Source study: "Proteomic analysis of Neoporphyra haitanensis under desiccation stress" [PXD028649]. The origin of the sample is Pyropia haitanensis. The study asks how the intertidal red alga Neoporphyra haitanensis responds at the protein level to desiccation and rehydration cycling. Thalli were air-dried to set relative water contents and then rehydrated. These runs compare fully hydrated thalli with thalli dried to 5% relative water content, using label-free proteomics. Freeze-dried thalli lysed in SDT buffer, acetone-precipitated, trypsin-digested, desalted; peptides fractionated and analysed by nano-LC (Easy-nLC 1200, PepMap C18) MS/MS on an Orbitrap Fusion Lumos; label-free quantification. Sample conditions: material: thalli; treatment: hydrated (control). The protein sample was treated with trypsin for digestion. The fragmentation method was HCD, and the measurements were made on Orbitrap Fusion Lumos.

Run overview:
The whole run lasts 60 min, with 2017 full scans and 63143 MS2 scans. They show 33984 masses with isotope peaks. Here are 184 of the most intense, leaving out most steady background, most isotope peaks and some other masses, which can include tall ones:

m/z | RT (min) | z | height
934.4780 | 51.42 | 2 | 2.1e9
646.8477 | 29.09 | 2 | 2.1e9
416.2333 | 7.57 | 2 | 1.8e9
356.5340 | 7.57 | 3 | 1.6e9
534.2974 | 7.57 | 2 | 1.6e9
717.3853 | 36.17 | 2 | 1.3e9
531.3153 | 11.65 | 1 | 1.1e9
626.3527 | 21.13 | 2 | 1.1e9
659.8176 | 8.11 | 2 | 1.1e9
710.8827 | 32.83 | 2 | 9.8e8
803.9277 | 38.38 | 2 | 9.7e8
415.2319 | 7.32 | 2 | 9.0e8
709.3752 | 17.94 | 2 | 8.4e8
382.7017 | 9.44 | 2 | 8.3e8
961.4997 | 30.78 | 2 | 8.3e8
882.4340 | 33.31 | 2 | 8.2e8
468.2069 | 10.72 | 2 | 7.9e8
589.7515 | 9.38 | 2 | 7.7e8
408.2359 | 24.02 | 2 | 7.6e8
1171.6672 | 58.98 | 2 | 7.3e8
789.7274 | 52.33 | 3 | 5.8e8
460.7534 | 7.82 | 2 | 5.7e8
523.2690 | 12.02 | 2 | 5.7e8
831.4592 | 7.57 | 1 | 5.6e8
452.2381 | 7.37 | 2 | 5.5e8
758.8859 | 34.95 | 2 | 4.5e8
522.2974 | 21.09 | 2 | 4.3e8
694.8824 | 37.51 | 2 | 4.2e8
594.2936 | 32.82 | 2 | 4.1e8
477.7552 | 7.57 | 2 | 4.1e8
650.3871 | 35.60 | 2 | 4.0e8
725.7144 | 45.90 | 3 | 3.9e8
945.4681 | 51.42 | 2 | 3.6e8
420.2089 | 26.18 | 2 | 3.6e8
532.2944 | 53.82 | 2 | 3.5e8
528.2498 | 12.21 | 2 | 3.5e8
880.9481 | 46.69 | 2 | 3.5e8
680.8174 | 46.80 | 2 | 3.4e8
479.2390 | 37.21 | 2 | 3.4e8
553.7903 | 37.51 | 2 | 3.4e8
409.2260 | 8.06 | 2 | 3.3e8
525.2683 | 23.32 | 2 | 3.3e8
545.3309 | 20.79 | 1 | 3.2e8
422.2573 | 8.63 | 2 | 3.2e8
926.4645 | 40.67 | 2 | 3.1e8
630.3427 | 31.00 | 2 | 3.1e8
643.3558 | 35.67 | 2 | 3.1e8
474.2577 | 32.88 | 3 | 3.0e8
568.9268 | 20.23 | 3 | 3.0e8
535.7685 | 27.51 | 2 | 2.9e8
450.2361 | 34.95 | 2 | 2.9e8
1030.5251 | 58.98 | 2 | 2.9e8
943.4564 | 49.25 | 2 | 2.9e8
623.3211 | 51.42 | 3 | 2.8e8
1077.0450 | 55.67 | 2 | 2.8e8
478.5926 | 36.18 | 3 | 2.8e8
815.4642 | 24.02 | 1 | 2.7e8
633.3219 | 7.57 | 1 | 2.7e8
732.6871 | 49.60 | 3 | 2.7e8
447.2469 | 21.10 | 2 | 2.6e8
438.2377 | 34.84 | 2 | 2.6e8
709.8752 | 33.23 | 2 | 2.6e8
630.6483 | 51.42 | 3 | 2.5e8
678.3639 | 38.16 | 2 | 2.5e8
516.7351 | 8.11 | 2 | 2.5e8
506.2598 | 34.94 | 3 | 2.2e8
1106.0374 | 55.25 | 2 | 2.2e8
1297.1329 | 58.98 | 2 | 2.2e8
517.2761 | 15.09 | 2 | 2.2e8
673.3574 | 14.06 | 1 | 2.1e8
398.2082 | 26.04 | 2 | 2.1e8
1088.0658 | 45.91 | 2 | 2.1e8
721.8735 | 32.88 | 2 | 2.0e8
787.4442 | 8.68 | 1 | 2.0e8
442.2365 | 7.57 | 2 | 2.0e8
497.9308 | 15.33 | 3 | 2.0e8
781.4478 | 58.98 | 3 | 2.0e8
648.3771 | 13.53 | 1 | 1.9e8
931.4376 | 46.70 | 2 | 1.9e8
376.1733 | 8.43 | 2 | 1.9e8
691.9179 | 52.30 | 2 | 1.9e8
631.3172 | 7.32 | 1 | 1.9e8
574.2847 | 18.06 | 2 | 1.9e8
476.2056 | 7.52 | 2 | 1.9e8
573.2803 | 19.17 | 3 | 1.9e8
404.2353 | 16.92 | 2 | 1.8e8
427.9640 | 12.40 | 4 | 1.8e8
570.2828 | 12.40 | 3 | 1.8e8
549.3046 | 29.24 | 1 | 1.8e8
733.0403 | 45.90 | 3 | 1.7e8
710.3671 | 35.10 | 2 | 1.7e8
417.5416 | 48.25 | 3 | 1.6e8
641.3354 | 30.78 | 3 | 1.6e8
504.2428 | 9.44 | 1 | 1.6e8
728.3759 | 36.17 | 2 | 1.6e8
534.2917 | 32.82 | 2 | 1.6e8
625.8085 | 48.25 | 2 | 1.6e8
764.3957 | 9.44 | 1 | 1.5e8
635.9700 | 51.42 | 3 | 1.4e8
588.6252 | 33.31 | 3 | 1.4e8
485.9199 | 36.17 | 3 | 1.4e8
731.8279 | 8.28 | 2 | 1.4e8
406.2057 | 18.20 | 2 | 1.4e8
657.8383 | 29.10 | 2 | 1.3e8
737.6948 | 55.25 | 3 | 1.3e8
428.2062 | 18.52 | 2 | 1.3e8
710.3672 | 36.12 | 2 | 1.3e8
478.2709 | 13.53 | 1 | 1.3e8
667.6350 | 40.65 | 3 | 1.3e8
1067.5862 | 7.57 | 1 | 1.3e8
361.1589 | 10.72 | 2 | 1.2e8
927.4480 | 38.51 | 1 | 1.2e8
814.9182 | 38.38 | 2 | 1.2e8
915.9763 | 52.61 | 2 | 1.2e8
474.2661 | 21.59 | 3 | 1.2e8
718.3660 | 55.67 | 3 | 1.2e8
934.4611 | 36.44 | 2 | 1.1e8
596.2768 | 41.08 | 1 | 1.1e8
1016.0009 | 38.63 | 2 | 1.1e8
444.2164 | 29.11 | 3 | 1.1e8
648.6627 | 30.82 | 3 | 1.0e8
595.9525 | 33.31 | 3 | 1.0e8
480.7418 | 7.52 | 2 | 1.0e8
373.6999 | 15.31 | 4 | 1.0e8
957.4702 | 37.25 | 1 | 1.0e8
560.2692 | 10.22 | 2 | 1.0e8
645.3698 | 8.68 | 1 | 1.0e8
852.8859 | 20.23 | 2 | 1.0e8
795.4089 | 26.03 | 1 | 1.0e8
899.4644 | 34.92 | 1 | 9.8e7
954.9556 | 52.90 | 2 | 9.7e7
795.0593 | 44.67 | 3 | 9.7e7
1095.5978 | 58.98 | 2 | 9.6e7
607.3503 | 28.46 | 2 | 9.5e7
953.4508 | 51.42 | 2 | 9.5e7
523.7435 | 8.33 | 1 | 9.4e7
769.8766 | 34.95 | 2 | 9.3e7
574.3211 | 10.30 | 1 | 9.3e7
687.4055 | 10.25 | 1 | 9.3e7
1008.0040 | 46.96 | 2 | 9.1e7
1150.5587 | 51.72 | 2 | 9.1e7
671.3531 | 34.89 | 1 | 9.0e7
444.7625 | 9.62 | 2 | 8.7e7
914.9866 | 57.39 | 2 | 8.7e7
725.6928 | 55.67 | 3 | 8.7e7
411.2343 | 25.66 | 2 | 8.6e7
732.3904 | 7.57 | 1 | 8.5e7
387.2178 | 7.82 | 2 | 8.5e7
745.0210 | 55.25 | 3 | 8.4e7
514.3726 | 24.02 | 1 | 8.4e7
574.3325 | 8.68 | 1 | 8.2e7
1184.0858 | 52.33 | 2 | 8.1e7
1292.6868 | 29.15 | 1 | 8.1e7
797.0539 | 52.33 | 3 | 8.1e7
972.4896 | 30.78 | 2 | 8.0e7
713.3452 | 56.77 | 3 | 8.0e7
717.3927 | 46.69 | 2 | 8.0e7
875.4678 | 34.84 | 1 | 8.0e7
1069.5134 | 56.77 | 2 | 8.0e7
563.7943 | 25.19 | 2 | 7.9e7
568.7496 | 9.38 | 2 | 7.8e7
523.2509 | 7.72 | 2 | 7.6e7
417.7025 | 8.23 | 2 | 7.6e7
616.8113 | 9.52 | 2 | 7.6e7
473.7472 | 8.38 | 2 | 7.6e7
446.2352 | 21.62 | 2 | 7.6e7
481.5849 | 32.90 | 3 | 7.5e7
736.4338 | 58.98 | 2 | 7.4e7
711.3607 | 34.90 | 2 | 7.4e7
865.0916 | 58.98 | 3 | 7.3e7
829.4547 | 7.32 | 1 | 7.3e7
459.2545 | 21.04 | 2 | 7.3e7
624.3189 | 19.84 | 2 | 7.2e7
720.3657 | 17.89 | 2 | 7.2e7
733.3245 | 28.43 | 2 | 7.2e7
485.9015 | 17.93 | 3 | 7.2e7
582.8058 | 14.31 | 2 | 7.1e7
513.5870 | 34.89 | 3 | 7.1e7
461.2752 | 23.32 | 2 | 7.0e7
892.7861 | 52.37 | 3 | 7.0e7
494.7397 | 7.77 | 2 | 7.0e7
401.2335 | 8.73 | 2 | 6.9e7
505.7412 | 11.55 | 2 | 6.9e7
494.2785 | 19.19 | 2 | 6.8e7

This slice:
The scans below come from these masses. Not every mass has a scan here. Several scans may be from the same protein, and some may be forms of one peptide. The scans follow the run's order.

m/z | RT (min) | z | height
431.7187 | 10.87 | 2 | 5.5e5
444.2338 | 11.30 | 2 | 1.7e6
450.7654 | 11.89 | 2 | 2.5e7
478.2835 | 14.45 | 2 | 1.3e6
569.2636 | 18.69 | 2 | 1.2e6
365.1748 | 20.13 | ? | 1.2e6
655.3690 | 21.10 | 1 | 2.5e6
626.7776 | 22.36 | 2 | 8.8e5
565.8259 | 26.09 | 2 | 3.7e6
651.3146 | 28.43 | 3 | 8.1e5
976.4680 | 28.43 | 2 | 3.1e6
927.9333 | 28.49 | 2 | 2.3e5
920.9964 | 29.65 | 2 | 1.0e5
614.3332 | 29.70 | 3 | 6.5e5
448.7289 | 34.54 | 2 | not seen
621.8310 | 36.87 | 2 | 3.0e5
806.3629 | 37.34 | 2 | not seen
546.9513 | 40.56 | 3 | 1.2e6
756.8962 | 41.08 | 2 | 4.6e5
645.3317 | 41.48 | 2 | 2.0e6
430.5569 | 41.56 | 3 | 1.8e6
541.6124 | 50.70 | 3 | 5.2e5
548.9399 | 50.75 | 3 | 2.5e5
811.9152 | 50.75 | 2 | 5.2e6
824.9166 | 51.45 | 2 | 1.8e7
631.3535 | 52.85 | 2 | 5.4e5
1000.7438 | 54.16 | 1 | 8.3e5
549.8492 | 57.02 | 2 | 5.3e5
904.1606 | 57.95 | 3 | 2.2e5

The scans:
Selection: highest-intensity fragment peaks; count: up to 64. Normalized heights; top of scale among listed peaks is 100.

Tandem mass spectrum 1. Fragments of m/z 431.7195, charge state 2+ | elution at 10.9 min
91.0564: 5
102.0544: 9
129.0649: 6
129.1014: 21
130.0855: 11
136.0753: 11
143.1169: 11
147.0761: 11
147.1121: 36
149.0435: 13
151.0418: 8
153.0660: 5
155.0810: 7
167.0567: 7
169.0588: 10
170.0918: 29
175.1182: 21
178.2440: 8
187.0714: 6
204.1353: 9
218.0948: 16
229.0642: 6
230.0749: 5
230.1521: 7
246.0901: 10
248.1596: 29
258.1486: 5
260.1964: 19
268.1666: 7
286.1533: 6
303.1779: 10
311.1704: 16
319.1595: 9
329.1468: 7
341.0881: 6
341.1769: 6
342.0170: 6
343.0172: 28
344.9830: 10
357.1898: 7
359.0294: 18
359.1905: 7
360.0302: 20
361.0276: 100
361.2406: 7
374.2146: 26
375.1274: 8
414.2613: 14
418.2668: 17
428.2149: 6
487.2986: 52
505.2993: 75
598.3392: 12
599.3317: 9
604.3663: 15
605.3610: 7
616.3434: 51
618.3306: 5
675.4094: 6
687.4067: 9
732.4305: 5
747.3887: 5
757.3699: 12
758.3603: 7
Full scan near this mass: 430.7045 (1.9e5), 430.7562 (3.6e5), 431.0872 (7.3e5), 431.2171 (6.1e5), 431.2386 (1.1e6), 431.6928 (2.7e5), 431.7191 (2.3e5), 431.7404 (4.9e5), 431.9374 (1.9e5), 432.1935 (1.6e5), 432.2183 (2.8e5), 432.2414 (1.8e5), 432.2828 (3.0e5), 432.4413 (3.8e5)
Ranking:
1. NMEIAQR as its M+1 isotope 0.99
From: Uncharacterized protein (I4F81_011052, A0ACC3CEF4, Pyropia yezoensis)
Peak assignments: 175.1182 is y1 | 303.1779 is y2 | 374.2146 is y3 | 487.2986 is y4 | 616.3434 is y5 | 747.3887 is y6 | 246.0901 is b2 | 375.1274 is b3 | 286.1533 is y2-NH3 | 357.1898 is y3-NH3 | 598.3392 is y5-H2O | 229.0642 is b2-NH3 | 218.0948 is a2 | 102.0544 is imm(E)

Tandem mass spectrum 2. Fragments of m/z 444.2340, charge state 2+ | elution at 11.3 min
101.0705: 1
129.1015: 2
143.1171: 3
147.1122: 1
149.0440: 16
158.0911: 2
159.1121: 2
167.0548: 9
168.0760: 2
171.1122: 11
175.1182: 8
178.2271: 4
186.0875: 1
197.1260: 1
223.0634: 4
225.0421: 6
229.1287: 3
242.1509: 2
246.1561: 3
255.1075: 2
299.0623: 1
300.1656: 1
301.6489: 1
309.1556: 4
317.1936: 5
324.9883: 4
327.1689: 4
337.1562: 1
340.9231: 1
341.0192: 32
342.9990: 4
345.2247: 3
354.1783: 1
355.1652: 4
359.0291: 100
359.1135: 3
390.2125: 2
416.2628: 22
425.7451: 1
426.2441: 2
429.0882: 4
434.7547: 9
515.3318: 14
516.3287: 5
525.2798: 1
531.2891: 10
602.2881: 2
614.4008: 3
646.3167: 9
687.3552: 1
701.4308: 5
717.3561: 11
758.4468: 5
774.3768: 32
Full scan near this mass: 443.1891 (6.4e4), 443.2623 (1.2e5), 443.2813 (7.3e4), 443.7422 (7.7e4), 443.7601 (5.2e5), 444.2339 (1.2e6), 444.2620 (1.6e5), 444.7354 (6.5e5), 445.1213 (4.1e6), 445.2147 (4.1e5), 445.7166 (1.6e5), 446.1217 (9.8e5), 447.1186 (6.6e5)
Ranking:
1. AVADDVAAR 0.60
2. LGGEDVAAR 0.30
More than one sequence is compatible with the scan.
Peak assignments, taking the likeliest candidate: 175.1182 is y1 | 246.1561 is y2 | 317.1936 is y3 | 416.2628 is y4 | 531.2891 is y5 | 646.3167 is y6 | 717.3561 is y7 | 171.1122 is b2 | 242.1509 is b3 | 158.0911 is y1-NH3 | 229.1287 is y2-NH3 | 300.1656 is y3-NH3 | 143.1171 is a2

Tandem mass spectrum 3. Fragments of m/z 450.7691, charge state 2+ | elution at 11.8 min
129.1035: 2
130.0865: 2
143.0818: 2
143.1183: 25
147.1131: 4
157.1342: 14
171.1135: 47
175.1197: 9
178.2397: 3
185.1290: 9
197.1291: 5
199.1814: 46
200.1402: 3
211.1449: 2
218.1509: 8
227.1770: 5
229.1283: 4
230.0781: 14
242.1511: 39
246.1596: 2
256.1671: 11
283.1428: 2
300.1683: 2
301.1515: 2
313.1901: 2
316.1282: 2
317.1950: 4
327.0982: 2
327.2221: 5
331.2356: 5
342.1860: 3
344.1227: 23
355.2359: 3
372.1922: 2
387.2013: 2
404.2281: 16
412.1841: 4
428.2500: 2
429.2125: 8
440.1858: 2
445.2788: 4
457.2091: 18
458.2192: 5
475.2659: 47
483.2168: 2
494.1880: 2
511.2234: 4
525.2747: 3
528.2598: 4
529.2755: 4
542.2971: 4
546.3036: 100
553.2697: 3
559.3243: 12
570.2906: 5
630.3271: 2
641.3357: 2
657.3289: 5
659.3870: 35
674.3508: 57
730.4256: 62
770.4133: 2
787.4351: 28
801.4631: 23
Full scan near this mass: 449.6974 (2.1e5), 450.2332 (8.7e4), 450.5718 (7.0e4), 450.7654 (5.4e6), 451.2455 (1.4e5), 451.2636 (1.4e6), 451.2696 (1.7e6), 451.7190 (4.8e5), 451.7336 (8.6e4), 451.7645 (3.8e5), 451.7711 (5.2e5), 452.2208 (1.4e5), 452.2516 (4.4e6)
Ranking:
1. VAALAASAAR 0.99
From: Uncharacterized protein (I4F81_012148, A0ACC3CHV5, Pyropia yezoensis)
Peak assignments: 175.1197 is y1 | 246.1596 is y2 | 317.1950 is y3 | 404.2281 is y4 | 475.2659 is y5 | 546.3036 is y6 | 659.3870 is y7 | 730.4256 is y8 | 801.4631 is y9 | 171.1135 is b2 | 242.1511 is b3 | 355.2359 is b4 | 229.1283 is y2-NH3 | 300.1683 is y3-NH3 | 387.2013 is y4-NH3 | 529.2755 is y6-NH3 | 143.1183 is a2 | 143.0818 is internal AA | 157.1342 is internal AL-CO | 185.1290 is internal AL | 256.1671 is internal AAL | 301.1515 is internal AASA

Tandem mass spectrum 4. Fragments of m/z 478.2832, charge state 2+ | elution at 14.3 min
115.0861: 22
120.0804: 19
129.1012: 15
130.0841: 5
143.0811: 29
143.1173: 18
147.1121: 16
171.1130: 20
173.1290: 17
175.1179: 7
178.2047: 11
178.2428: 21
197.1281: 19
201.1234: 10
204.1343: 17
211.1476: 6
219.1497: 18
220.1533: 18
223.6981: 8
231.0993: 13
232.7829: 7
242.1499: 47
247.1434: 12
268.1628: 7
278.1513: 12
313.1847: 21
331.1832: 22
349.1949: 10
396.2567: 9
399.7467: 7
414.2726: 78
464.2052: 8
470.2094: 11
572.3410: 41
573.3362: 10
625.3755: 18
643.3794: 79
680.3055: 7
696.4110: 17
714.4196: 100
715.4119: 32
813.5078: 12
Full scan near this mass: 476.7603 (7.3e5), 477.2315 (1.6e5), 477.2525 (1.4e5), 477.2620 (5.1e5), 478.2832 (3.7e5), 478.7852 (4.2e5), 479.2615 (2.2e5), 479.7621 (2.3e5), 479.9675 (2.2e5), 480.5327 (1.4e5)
Ranking:
1. AAVAAGTPLGK 0.99
From: Uncharacterized protein (I4F81_010022, A0ACC3CC38, Pyropia yezoensis)
Peak assignments: 147.1121 is y1 | 204.1343 is y2 | 414.2726 is y4 | 572.3410 is y6 | 643.3794 is y7 | 714.4196 is y8 | 143.0811 is b2 | 242.1499 is b3 | 313.1847 is b4 | 129.1012 is y1-H2O | 130.0841 is y1-NH3 | 625.3755 is y7-H2O | 696.4110 is y8-H2O | 349.1949 is y8-NH3^2 | 115.0861 is a2 | 143.1173 is internal AV-CO | 171.1130 is internal AV

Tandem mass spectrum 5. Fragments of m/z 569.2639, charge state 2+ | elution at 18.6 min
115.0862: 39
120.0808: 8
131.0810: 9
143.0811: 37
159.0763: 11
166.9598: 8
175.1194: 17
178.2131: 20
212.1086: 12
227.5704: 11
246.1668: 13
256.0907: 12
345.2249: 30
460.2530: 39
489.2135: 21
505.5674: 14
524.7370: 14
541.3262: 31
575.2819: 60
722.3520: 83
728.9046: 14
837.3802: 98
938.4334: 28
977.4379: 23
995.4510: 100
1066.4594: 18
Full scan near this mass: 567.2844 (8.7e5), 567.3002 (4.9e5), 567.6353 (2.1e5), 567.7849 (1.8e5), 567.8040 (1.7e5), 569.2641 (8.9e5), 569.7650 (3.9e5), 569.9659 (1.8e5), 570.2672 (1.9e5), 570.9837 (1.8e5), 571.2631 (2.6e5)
Ranking:
1. AAGTDFDDVAR 0.99
From: Uncharacterized protein (I4F81_006962, A0ACC3C373, Pyropia yezoensis)
Peak assignments: 175.1194 is y1 | 345.2249 is y3 | 460.2530 is y4 | 575.2819 is y5 | 722.3520 is y6 | 837.3802 is y7 | 938.4334 is y8 | 995.4510 is y9 | 143.0811 is b2 | 977.4379 is y9-H2O | 489.2135 is y9-H2O^2 | 524.7370 is y10-H2O^2 | 115.0862 is a2 | 131.0810 is internal GT-CO | 159.0763 is internal GT | 120.0808 is imm(F)

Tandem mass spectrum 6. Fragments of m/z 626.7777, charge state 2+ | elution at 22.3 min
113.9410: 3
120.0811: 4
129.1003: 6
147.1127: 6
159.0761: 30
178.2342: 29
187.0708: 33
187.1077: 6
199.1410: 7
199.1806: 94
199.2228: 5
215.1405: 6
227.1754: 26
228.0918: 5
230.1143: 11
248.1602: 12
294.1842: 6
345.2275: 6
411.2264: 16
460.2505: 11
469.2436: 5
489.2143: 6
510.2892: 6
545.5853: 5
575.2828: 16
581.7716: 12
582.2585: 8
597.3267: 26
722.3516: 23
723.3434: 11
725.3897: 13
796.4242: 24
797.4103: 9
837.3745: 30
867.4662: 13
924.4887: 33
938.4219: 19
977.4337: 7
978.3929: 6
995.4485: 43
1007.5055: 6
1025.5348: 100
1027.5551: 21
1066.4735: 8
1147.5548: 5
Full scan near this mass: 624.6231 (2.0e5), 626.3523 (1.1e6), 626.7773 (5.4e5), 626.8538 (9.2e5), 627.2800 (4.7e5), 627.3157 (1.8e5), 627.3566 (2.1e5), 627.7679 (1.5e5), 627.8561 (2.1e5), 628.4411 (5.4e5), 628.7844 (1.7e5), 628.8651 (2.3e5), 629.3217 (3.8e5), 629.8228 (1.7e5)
Relative to scan 5, the neutral mass is about 115.03 Da heavier. Recurring here: that scan's y3, y4, y5, y6, y7, y8 and y9.
Ranking:
1. DAAGTDFDDVAR 0.99
From: Uncharacterized protein (I4F81_006962, A0ACC3C373, Pyropia yezoensis)
Peak assignments: 345.2275 is y3 | 460.2505 is y4 | 575.2828 is y5 | 722.3516 is y6 | 837.3745 is y7 | 938.4219 is y8 | 995.4485 is y9 | 1066.4735 is y10 | 187.0708 is b2 | 977.4337 is y9-H2O | 489.2143 is y9-H2O^2 | 159.0761 is a2 | 230.1143 is a3 | 120.0811 is imm(F)

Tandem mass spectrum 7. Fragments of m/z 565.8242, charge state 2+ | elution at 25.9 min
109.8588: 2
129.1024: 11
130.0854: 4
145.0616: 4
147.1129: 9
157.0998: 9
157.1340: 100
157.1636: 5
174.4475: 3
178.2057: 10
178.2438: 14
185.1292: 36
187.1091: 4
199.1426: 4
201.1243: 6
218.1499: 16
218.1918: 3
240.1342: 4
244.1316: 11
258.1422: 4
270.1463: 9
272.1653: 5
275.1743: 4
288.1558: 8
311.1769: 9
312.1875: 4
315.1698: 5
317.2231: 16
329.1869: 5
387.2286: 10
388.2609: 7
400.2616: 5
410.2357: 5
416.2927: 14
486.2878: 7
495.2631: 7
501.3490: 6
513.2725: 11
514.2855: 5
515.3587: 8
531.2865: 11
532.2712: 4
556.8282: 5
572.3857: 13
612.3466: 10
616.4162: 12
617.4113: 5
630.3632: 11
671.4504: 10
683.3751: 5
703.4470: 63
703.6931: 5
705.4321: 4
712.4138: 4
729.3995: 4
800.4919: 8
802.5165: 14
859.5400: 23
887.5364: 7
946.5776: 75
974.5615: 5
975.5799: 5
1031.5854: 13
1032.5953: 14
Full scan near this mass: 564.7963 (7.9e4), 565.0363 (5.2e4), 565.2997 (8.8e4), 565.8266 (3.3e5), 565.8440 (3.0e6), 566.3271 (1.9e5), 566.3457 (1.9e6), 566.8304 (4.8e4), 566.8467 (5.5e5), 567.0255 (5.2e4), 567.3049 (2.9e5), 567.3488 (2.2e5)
Ranking:
1. VGSSEVALLQK 0.99
From: Uncharacterized protein (I4F81_001119, A0ACC3BL26, Pyropia yezoensis)
Peak assignments: 147.1129 is y1 | 275.1743 is y2 | 388.2609 is y3 | 501.3490 is y4 | 572.3857 is y5 | 671.4504 is y6 | 800.4919 is y7 | 887.5364 is y8 | 974.5615 is y9 | 1031.5854 is y10 | 157.0998 is b2 | 244.1316 is b3 | 130.0854 is y1-NH3 | 258.1422 is y2-NH3 | 129.1024 is a2 | 556.8282 is p-H2O^2 | 1032.5953 is y10 isotope
Another precursor seems to contribute: ALSGVSTVVVAK (2+, m/z 565.84): 185.1292 is b2 | 272.1653 is b3 | 317.2231 is y3 | 329.1869 is b4 | 416.2927 is y4 | 515.3587 is y5 | 703.4470 is y7 | 802.5165 is y8 | 859.5400 is y9

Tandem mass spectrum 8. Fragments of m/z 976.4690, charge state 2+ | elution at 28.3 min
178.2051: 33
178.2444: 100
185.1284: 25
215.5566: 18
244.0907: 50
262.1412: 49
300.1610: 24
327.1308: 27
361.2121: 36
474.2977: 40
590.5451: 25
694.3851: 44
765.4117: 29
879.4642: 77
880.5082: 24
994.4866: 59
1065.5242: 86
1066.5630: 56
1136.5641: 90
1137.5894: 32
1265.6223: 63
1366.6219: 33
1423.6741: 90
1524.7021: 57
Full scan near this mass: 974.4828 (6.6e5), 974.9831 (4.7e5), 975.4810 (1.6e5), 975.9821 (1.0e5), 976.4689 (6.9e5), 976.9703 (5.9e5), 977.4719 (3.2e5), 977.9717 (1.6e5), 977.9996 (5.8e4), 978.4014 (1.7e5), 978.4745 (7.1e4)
Ranking:
1. LADGATGTEAADGGAGYLVDK 0.99
From: Uncharacterized protein (I4F81_006962, A0ACC3C373, Pyropia yezoensis)
Peak assignments: 262.1412 is y2 | 361.2121 is y3 | 474.2977 is y4 | 694.3851 is y6 | 765.4117 is y7 | 879.4642 is y9 | 994.4866 is y10 | 1065.5242 is y11 | 1136.5641 is y12 | 1265.6223 is y13 | 1366.6219 is y14 | 1423.6741 is y15 | 1524.7021 is y16 | 185.1284 is b2 | 300.1610 is b3

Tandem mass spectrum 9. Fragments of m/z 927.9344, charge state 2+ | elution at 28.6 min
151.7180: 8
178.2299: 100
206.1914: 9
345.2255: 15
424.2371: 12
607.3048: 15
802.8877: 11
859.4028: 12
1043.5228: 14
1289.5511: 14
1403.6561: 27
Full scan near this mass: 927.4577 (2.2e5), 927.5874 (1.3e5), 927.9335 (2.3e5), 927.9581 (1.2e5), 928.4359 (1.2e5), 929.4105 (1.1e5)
Ranking:
1. SGGLHNDMAIHDFDVAR 0.90
From: Uncharacterized protein (I4F81_006538, A0ACC3C123, Pyropia yezoensis)
Peak assignments: 345.2255 is y3 | 859.4028 is y7 | 1043.5228 is y9 | 1403.6561 is y12

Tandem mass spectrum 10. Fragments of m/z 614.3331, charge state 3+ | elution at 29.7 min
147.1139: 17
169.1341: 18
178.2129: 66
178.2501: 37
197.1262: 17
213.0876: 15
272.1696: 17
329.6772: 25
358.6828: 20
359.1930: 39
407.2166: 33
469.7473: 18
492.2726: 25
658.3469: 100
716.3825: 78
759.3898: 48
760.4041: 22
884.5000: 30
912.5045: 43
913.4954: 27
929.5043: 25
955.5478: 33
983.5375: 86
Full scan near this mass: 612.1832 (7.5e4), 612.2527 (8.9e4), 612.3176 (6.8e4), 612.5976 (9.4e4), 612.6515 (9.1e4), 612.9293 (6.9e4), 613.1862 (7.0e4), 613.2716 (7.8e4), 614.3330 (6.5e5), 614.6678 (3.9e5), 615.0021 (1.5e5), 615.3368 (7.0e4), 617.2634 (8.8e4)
Ranking:
1. SEFRPVPVAVTPTTPDK 0.99
From: Uncharacterized protein (I4F81_012464, A0ACC3CIG3, Pyropia yezoensis)
Peak assignments: 147.1139 is y1 | 359.1930 is y3 | 658.3469 is y6 | 329.6772 is y6^2 | 759.3898 is y7 | 929.5043 is y9 | 716.3825 is b6 | 358.6828 is b6^2 | 407.2166 is b7^2 | 912.5045 is b8 | 983.5375 is b9 | 492.2726 is b9^2 | 884.5000 is a8 | 955.5478 is a9 | 213.0876 is internal PD

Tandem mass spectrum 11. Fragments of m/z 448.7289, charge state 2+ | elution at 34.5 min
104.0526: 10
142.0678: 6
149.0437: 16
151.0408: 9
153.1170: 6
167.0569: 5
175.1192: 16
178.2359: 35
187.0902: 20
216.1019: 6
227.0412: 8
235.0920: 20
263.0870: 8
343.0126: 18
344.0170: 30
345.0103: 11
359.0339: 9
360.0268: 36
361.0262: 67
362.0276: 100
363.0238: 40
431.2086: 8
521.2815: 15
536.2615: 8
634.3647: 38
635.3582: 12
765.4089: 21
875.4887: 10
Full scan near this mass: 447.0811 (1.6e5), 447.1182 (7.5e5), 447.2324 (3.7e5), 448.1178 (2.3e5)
Ranking:
1. MMLAFQR 0.80
From: Uncharacterized protein (I4F81_006538, A0ACC3C123, Pyropia yezoensis), if the peptide is right
Peak assignments: 175.1192 is y1 | 521.2815 is y4 | 634.3647 is y5 | 765.4089 is y6 | 263.0870 is b2 | 235.0920 is a2 | 104.0526 is imm(M)

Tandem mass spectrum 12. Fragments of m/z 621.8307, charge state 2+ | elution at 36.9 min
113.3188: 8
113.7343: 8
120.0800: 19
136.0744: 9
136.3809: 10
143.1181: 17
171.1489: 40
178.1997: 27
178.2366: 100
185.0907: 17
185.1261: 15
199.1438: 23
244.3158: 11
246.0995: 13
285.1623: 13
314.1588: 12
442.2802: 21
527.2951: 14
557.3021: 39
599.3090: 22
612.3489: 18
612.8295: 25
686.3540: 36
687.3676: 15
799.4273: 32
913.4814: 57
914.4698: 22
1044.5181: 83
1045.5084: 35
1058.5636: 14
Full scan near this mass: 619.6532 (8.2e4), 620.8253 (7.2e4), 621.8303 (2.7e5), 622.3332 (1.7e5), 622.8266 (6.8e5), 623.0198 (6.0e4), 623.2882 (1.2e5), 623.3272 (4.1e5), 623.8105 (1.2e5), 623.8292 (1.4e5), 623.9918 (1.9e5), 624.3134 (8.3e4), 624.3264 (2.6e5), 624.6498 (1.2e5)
Ranking:
1. VVMNLEDVAPR 0.99
From: Uncharacterized protein (I4F81_008889, A0ACC3C8A9, Pyropia yezoensis)
Peak assignments: 442.2802 is y4 | 799.4273 is y7 | 913.4814 is y8 | 1044.5181 is y9 | 199.1438 is b2 | 557.3021 is b5 | 686.3540 is b6 | 171.1489 is a2 | 612.8295 is p-H2O^2

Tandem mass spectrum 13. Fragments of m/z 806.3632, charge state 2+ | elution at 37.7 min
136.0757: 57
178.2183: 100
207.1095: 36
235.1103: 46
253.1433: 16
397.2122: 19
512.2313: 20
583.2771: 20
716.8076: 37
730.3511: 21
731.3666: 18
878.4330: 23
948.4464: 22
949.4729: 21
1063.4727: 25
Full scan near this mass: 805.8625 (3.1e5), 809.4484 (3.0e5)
Ranking:
1. YAADQDAFFADYSK 0.90
From: Uncharacterized protein (I4F81_000844, A0ACC3BJY2, Pyropia yezoensis)
Peak assignments: 397.2122 is y3 | 512.2313 is y4 | 583.2771 is y5 | 730.3511 is y6 | 948.4464 is y8 | 1063.4727 is y9 | 235.1103 is b2 | 207.1095 is a2 | 136.0757 is imm(Y)

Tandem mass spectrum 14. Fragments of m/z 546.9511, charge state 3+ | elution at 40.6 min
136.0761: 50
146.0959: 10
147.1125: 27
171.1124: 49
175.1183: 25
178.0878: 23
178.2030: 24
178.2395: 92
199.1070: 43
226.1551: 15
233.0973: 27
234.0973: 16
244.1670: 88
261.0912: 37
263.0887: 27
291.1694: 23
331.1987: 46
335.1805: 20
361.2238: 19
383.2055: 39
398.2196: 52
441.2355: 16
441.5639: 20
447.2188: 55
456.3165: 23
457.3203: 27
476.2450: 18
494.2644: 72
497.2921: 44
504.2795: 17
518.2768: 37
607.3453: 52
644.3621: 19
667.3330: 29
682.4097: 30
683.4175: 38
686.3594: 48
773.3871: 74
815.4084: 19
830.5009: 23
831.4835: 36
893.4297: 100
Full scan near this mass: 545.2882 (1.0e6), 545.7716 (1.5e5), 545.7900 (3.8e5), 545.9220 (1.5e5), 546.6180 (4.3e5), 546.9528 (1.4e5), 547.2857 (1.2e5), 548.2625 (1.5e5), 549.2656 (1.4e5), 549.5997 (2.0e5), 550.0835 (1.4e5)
Ranking:
1. FLHVFENGSLYSPK as its M+1 isotope 0.99
From: Uncharacterized protein (I4F81_001119, A0ACC3BL26, Pyropia yezoensis)
Peak assignments: 147.1125 is y1 | 244.1670 is y2 | 331.1987 is y3 | 494.2644 is y4 | 607.3453 is y5 | 398.2196 is b3 | 497.2921 is b4 | 644.3621 is b5 | 773.3871 is b6 | 226.1551 is y2-H2O | 476.2450 is y4-H2O | 136.0761 is imm(Y)

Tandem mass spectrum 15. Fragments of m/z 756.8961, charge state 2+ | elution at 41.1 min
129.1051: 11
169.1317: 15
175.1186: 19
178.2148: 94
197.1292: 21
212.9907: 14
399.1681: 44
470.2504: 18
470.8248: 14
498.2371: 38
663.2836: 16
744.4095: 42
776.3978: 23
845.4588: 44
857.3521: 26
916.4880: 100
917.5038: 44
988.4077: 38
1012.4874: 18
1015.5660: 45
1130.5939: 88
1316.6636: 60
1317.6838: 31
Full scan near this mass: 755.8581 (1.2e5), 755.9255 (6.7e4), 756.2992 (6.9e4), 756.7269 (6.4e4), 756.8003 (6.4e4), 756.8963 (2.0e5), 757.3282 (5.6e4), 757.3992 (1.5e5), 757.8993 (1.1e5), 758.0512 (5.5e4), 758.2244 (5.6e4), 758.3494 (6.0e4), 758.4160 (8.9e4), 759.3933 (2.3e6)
Ranking:
1. VPWDVATGEQALAR 0.99
From: Uncharacterized protein (I4F81_007475, A0ACC3C4R2, Pyropia yezoensis)
Peak assignments: 175.1186 is y1 | 744.4095 is y7 | 845.4588 is y8 | 916.4880 is y9 | 1015.5660 is y10 | 1130.5939 is y11 | 1316.6636 is y12 | 197.1292 is b2 | 498.2371 is b4 | 169.1317 is a2 | 399.1681 is internal PWD

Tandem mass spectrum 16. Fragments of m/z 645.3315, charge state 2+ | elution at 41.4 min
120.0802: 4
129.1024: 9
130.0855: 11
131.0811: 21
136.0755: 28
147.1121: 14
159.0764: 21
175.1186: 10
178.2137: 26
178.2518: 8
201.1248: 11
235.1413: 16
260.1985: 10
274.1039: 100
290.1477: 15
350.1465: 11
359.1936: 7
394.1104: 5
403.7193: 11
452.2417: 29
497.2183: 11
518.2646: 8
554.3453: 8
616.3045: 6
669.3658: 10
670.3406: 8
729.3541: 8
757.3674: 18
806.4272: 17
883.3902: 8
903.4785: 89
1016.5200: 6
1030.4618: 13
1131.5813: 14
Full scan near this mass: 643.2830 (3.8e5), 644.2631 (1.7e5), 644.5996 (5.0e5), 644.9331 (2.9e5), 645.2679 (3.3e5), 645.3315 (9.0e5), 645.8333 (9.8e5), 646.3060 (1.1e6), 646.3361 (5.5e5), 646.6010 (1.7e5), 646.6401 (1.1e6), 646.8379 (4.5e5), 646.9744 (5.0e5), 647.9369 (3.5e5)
Ranking:
1. SADLPHDFFLK 0.99
From: Uncharacterized protein (I4F81_006538, A0ACC3C123, Pyropia yezoensis)
Peak assignments: 147.1121 is y1 | 260.1985 is y2 | 669.3658 is y5 | 806.4272 is y6 | 403.7193 is y6^2 | 903.4785 is y7 | 452.2417 is y7^2 | 1131.5813 is y9 | 159.0764 is b2 | 274.1039 is b3 | 883.3902 is b8 | 1030.4618 is b9 | 129.1024 is y1-H2O | 130.0855 is y1-NH3 | 131.0811 is a2 | 350.1465 is internal PHD | 497.2183 is internal PHDF | 757.3674 is internal PHDFFL | 120.0802 is imm(F)

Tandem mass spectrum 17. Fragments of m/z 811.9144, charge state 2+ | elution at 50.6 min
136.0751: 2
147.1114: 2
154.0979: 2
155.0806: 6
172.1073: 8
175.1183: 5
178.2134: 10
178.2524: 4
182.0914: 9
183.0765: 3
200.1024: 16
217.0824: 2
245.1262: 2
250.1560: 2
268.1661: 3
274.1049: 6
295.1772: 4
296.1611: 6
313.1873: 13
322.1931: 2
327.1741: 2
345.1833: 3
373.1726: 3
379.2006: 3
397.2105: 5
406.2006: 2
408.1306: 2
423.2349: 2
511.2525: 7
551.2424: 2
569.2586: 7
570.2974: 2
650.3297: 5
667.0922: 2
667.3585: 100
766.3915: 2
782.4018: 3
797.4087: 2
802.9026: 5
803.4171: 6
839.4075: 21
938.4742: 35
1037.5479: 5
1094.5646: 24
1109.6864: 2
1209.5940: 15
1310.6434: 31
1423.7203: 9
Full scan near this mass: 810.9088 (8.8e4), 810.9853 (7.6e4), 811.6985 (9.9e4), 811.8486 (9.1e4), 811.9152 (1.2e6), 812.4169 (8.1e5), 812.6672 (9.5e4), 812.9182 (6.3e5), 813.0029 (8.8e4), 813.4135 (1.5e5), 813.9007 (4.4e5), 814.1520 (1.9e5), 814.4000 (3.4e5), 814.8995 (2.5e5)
Ranking:
1. QAITDGVVGDPFTFR 0.99
From: Uncharacterized protein (I4F81_006538, A0ACC3C123, Pyropia yezoensis)
Peak assignments: 175.1183 is y1 | 322.1931 is y2 | 423.2349 is y3 | 570.2974 is y4 | 667.3585 is y5 | 839.4075 is y7 | 938.4742 is y8 | 1037.5479 is y9 | 1094.5646 is y10 | 1209.5940 is y11 | 1310.6434 is y12 | 1423.7203 is y13 | 200.1024 is b2 | 313.1873 is b3 | 650.3297 is y5-NH3 | 182.0914 is b2-H2O | 183.0765 is b2-NH3 | 295.1772 is b3-H2O | 296.1611 is b3-NH3 | 397.2105 is b4-NH3 | 511.2525 is b5-H2O | 569.2586 is b6-NH3 | 172.1073 is a2 | 802.9026 is p-H2O^2 | 217.0824 is internal TD | 274.1049 is internal TDG | 373.1726 is internal TDGV

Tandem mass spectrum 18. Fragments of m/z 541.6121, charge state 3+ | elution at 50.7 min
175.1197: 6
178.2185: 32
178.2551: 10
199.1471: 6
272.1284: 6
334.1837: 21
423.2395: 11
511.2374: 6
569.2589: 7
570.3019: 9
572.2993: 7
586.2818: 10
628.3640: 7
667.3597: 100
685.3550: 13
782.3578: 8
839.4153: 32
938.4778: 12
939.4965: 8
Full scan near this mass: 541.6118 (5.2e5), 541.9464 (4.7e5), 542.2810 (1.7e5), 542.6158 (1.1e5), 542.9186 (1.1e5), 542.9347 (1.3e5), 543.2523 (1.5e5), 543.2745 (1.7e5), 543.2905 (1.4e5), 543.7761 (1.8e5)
The same neutral mass as scan 17, in a different charge state and at about the same time. Shared peaks include that scan's y1, y3, y4, y5, y7 and y8.
Ranking:
1. QAITDGVVGDPFTFR 0.99
From: Uncharacterized protein (I4F81_006538, A0ACC3C123, Pyropia yezoensis)
Peak assignments: 175.1197 is y1 | 423.2395 is y3 | 570.3019 is y4 | 667.3597 is y5 | 334.1837 is y5^2 | 839.4153 is y7 | 938.4778 is y8 | 586.2818 is b6 | 685.3550 is b7 | 569.2589 is b6-NH3 | 199.1471 is internal VV

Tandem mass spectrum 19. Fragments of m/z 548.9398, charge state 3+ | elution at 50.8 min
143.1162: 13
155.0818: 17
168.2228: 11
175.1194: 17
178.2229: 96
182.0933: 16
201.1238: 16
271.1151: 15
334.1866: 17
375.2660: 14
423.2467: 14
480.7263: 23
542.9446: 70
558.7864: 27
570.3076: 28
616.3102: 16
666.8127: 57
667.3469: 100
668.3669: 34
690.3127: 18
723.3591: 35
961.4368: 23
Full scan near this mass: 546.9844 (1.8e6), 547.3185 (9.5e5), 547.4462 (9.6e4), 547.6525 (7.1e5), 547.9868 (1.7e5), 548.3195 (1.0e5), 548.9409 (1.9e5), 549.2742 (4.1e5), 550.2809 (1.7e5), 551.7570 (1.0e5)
Against scan 18, this peptide measures about 21.98 Da heavier. Recurring here: that scan's y1, y4, y5 and y5^2.
Ranking:
1. QAITDGVVGDPFTFR with a sodium ion in place of a proton (+21.982 Da) (unlocalised) 0.90
From: Uncharacterized protein (I4F81_006538, A0ACC3C123, Pyropia yezoensis)
Peak assignments: 175.1194 is y1 | 570.3076 is y4 | 667.3469 is y5 | 334.1866 is y5^2 | 480.7263 is y8^2 | 558.7864 is y10^2 | 666.8127 is y12^2 | 723.3591 is y13^2 | 182.0933 is b2-H2O | 961.4368 is b10-NH3 | 542.9446 is p-H2O^3

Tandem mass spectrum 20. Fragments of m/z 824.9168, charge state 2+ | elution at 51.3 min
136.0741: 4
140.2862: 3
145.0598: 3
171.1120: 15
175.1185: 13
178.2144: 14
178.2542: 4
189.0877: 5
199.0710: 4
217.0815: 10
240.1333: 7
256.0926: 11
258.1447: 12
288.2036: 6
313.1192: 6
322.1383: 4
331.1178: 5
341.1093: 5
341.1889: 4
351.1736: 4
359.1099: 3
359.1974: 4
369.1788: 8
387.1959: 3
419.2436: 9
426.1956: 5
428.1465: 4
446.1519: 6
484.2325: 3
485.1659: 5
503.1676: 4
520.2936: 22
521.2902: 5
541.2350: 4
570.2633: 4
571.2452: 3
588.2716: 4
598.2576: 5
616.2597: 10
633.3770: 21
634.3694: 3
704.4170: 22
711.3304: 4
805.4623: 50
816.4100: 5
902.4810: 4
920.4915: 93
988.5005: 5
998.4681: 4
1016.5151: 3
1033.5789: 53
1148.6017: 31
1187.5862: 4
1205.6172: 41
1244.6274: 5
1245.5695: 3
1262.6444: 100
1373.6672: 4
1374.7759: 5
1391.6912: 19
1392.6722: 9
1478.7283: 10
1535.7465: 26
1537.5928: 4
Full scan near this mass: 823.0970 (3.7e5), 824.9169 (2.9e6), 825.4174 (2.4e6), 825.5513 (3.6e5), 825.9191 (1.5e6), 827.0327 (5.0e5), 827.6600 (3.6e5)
Ranking:
1. IGSEGGDIDTALTMLR 0.99
From: Uncharacterized protein (I4F81_006538, A0ACC3C123, Pyropia yezoensis)
Peak assignments: 175.1185 is y1 | 288.2036 is y2 | 419.2436 is y3 | 520.2936 is y4 | 633.3770 is y5 | 704.4170 is y6 | 805.4623 is y7 | 920.4915 is y8 | 1033.5789 is y9 | 1148.6017 is y10 | 1205.6172 is y11 | 1262.6444 is y12 | 1391.6912 is y13 | 1478.7283 is y14 | 1535.7465 is y15 | 171.1120 is b2 | 258.1447 is b3 | 616.2597 is b7 | 902.4810 is y8-H2O | 1244.6274 is y12-H2O | 1373.6672 is y13-H2O | 240.1333 is b3-H2O | 369.1788 is b4-H2O | 426.1956 is b5-H2O | 598.2576 is b7-H2O | 711.3304 is b8-H2O | 816.4100 is p-NH3^2 | 145.0598 is internal GS | 189.0877 is internal SE-CO | 199.0710 is internal SE-H2O | 217.0815 is internal SE

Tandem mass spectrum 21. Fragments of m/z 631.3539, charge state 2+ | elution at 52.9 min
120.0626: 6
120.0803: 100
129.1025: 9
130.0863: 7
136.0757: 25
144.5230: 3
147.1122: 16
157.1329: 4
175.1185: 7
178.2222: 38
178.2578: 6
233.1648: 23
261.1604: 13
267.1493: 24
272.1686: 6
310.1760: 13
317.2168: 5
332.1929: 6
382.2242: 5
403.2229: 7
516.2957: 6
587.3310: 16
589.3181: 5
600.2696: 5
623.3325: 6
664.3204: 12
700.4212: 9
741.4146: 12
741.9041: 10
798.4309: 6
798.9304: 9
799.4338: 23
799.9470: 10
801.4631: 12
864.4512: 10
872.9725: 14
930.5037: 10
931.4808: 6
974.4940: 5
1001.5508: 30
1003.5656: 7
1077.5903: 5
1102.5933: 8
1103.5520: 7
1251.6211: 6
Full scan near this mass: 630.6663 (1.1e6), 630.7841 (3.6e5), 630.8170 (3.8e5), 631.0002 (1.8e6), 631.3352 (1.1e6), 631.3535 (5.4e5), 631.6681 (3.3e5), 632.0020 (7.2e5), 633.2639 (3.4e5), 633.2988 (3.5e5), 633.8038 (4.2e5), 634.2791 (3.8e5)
Ranking:
1. FLAETLALMPR 0.99
From: Uncharacterized protein (I4F81_012464, A0ACC3CIG3, Pyropia yezoensis)
Peak assignments: 175.1185 is y1 | 272.1686 is y2 | 516.2957 is y4 | 587.3310 is y5 | 700.4212 is y6 | 801.4631 is y7 | 930.5037 is y8 | 1001.5508 is y9 | 261.1604 is b2 | 332.1929 is b3 | 233.1648 is a2 | 120.0803 is imm(F)

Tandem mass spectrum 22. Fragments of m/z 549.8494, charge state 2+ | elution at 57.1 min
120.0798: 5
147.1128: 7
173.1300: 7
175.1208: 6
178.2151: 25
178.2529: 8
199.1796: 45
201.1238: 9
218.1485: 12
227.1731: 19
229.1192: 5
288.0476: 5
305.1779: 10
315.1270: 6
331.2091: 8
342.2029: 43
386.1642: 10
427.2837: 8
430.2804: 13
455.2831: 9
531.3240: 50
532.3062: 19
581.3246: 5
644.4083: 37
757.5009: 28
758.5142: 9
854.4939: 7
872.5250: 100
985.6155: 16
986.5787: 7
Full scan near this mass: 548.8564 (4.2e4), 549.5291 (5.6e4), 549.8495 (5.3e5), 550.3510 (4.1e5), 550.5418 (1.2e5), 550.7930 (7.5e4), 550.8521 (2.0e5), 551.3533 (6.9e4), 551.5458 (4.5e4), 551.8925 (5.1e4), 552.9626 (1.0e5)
Ranking:
1. LLDLLTVVGR 0.99
From: Uncharacterized protein (I4F81_012464, A0ACC3CIG3, Pyropia yezoensis)
Peak assignments: 175.1208 is y1 | 331.2091 is y3 | 430.2804 is y4 | 531.3240 is y5 | 644.4083 is y6 | 757.5009 is y7 | 872.5250 is y8 | 985.6155 is y9 | 227.1731 is b2 | 342.2029 is b3 | 455.2831 is b4 | 854.4939 is y8-H2O | 199.1796 is a2 | 173.1300 is internal TV-CO | 201.1238 is internal TV | 229.1192 is internal LD

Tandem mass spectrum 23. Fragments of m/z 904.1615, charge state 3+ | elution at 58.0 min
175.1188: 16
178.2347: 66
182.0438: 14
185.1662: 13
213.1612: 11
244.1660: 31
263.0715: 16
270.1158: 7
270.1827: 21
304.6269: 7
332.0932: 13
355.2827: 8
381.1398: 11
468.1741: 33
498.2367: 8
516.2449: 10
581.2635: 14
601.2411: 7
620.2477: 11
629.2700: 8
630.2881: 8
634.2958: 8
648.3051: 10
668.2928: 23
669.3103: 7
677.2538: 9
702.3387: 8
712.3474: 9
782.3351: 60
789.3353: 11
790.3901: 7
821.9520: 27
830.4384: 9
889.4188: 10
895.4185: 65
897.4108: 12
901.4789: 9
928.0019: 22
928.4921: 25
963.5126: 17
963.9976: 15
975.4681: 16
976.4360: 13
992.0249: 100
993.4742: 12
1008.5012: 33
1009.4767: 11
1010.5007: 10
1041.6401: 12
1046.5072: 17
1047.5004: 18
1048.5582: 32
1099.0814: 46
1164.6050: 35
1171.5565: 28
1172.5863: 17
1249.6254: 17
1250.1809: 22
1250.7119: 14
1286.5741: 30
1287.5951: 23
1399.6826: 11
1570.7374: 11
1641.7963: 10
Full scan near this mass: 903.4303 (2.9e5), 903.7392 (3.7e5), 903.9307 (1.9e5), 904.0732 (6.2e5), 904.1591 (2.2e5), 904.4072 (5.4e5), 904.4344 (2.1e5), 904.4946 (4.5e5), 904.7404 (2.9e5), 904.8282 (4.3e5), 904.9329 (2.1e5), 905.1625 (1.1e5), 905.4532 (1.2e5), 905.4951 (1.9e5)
Ranking:
1. LVGLMTIGAPDTQSERPPAFD(me)VLLR 0.20
2. LVGLMTIGAPDTQSE(me)RPPAFDVLLR 0.10
3. LVGLMTIGAPDTQSER(me)PPAFDVLLR 0.10
Same sequence; the site is what is uncertain.
From: Uncharacterized protein (I4F81_010555, A0ACC3CDM9, Pyropia yezoensis), if the peptide is right
Peak assignments, taking the likeliest candidate: 175.1188 is y1 | 821.9520 is y14^2 | 928.0019 is y16^2 | 963.5126 is y17^2 | 992.0249 is y18^2 | 1048.5582 is y19^2 | 1099.0814 is y20^2 | 1164.6050 is y21^2 | 213.1612 is b2 | 270.1827 is b3 | 185.1662 is a2

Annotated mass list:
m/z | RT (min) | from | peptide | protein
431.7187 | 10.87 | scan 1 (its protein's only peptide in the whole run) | NMEIAQR as its M+1 isotope | Uncharacterized protein (A0ACC3CEF4) (rests on one peptide)
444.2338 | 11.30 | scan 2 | AVADDVAAR (uncertain) | -
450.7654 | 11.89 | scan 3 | VAALAASAAR | Uncharacterized protein (A0ACC3CHV5)
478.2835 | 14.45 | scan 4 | AAVAAGTPLGK | Uncharacterized protein (A0ACC3CC38)
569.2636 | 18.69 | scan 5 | AAGTDFDDVAR | Uncharacterized protein (A0ACC3C373)
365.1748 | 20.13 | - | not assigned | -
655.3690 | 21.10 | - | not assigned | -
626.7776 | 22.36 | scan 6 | DAAGTDFDDVAR | Uncharacterized protein (A0ACC3C373)
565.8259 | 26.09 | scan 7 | VGSSEVALLQK | Uncharacterized protein (A0ACC3BL26)
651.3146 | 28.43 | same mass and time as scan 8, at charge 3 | LADGATGTEAADGGAGYLVDK | Uncharacterized protein (A0ACC3C373)
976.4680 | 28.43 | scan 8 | LADGATGTEAADGGAGYLVDK | Uncharacterized protein (A0ACC3C373)
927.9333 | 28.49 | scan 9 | SGGLHNDMAIHDFDVAR | Uncharacterized protein (A0ACC3C123)
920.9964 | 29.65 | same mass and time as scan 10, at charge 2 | SEFRPVPVAVTPTTPDK | Uncharacterized protein (A0ACC3CIG3)
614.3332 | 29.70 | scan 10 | SEFRPVPVAVTPTTPDK | Uncharacterized protein (A0ACC3CIG3)
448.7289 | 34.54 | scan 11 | MMLAFQR (uncertain) | Uncharacterized protein (A0ACC3C123), if the peptide is right
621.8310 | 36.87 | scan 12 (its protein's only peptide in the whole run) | VVMNLEDVAPR | Uncharacterized protein (A0ACC3C8A9) (rests on one peptide)
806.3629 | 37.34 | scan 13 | YAADQDAFFADYSK | Uncharacterized protein (A0ACC3BJY2)
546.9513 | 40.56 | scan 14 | FLHVFENGSLYSPK as its M+1 isotope | Uncharacterized protein (A0ACC3BL26)
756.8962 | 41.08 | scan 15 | VPWDVATGEQALAR | Uncharacterized protein (A0ACC3C4R2)
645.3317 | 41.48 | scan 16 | SADLPHDFFLK | Uncharacterized protein (A0ACC3C123)
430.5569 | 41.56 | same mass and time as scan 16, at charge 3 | SADLPHDFFLK | Uncharacterized protein (A0ACC3C123)
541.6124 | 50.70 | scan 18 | QAITDGVVGDPFTFR | Uncharacterized protein (A0ACC3C123)
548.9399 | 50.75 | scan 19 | QAITDGVVGDPFTFR with a sodium ion in place of a proton (+21.982 Da); the site is not settled | Uncharacterized protein (A0ACC3C123)
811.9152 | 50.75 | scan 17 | QAITDGVVGDPFTFR | Uncharacterized protein (A0ACC3C123)
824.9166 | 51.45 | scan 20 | IGSEGGDIDTALTMLR | Uncharacterized protein (A0ACC3C123)
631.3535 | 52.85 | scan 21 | FLAETLALMPR | Uncharacterized protein (A0ACC3CIG3)
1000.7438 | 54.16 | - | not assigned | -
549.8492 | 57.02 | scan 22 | LLDLLTVVGR | Uncharacterized protein (A0ACC3CIG3)
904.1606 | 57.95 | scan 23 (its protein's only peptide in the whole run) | LVGLMTIGAPDTQSERPPAFD(me)VLLR (only a guess) | Uncharacterized protein (A0ACC3CDM9), if the peptide is right (rests on one peptide)

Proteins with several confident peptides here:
- Scans 5, 6 and 8: 3 peptides of Uncharacterized protein (I4F81_006962, A0ACC3C373, Pyropia yezoensis). These scans cover residues 59-70 and 280-300 of its 382 residues.
- Scans 7 and 14: 2 peptides of Uncharacterized protein (I4F81_001119, A0ACC3BL26, Pyropia yezoensis). These scans cover residues 164-174 and 186-199 of its 315 residues.
- Scans 9, 16, 17, 18, 19 and 20: 4 peptides of Uncharacterized protein (I4F81_006538, A0ACC3C123, Pyropia yezoensis). These scans cover residues 160-174, 191-207, 229-244 and 296-306 of its 363 residues. Scan 11 may belong here too.
- Scans 10, 21 and 22: 3 peptides of Uncharacterized protein (I4F81_012464, A0ACC3CIG3, Pyropia yezoensis). These scans cover residues 187-203, 231-240 and 259-269 of its 316 residues.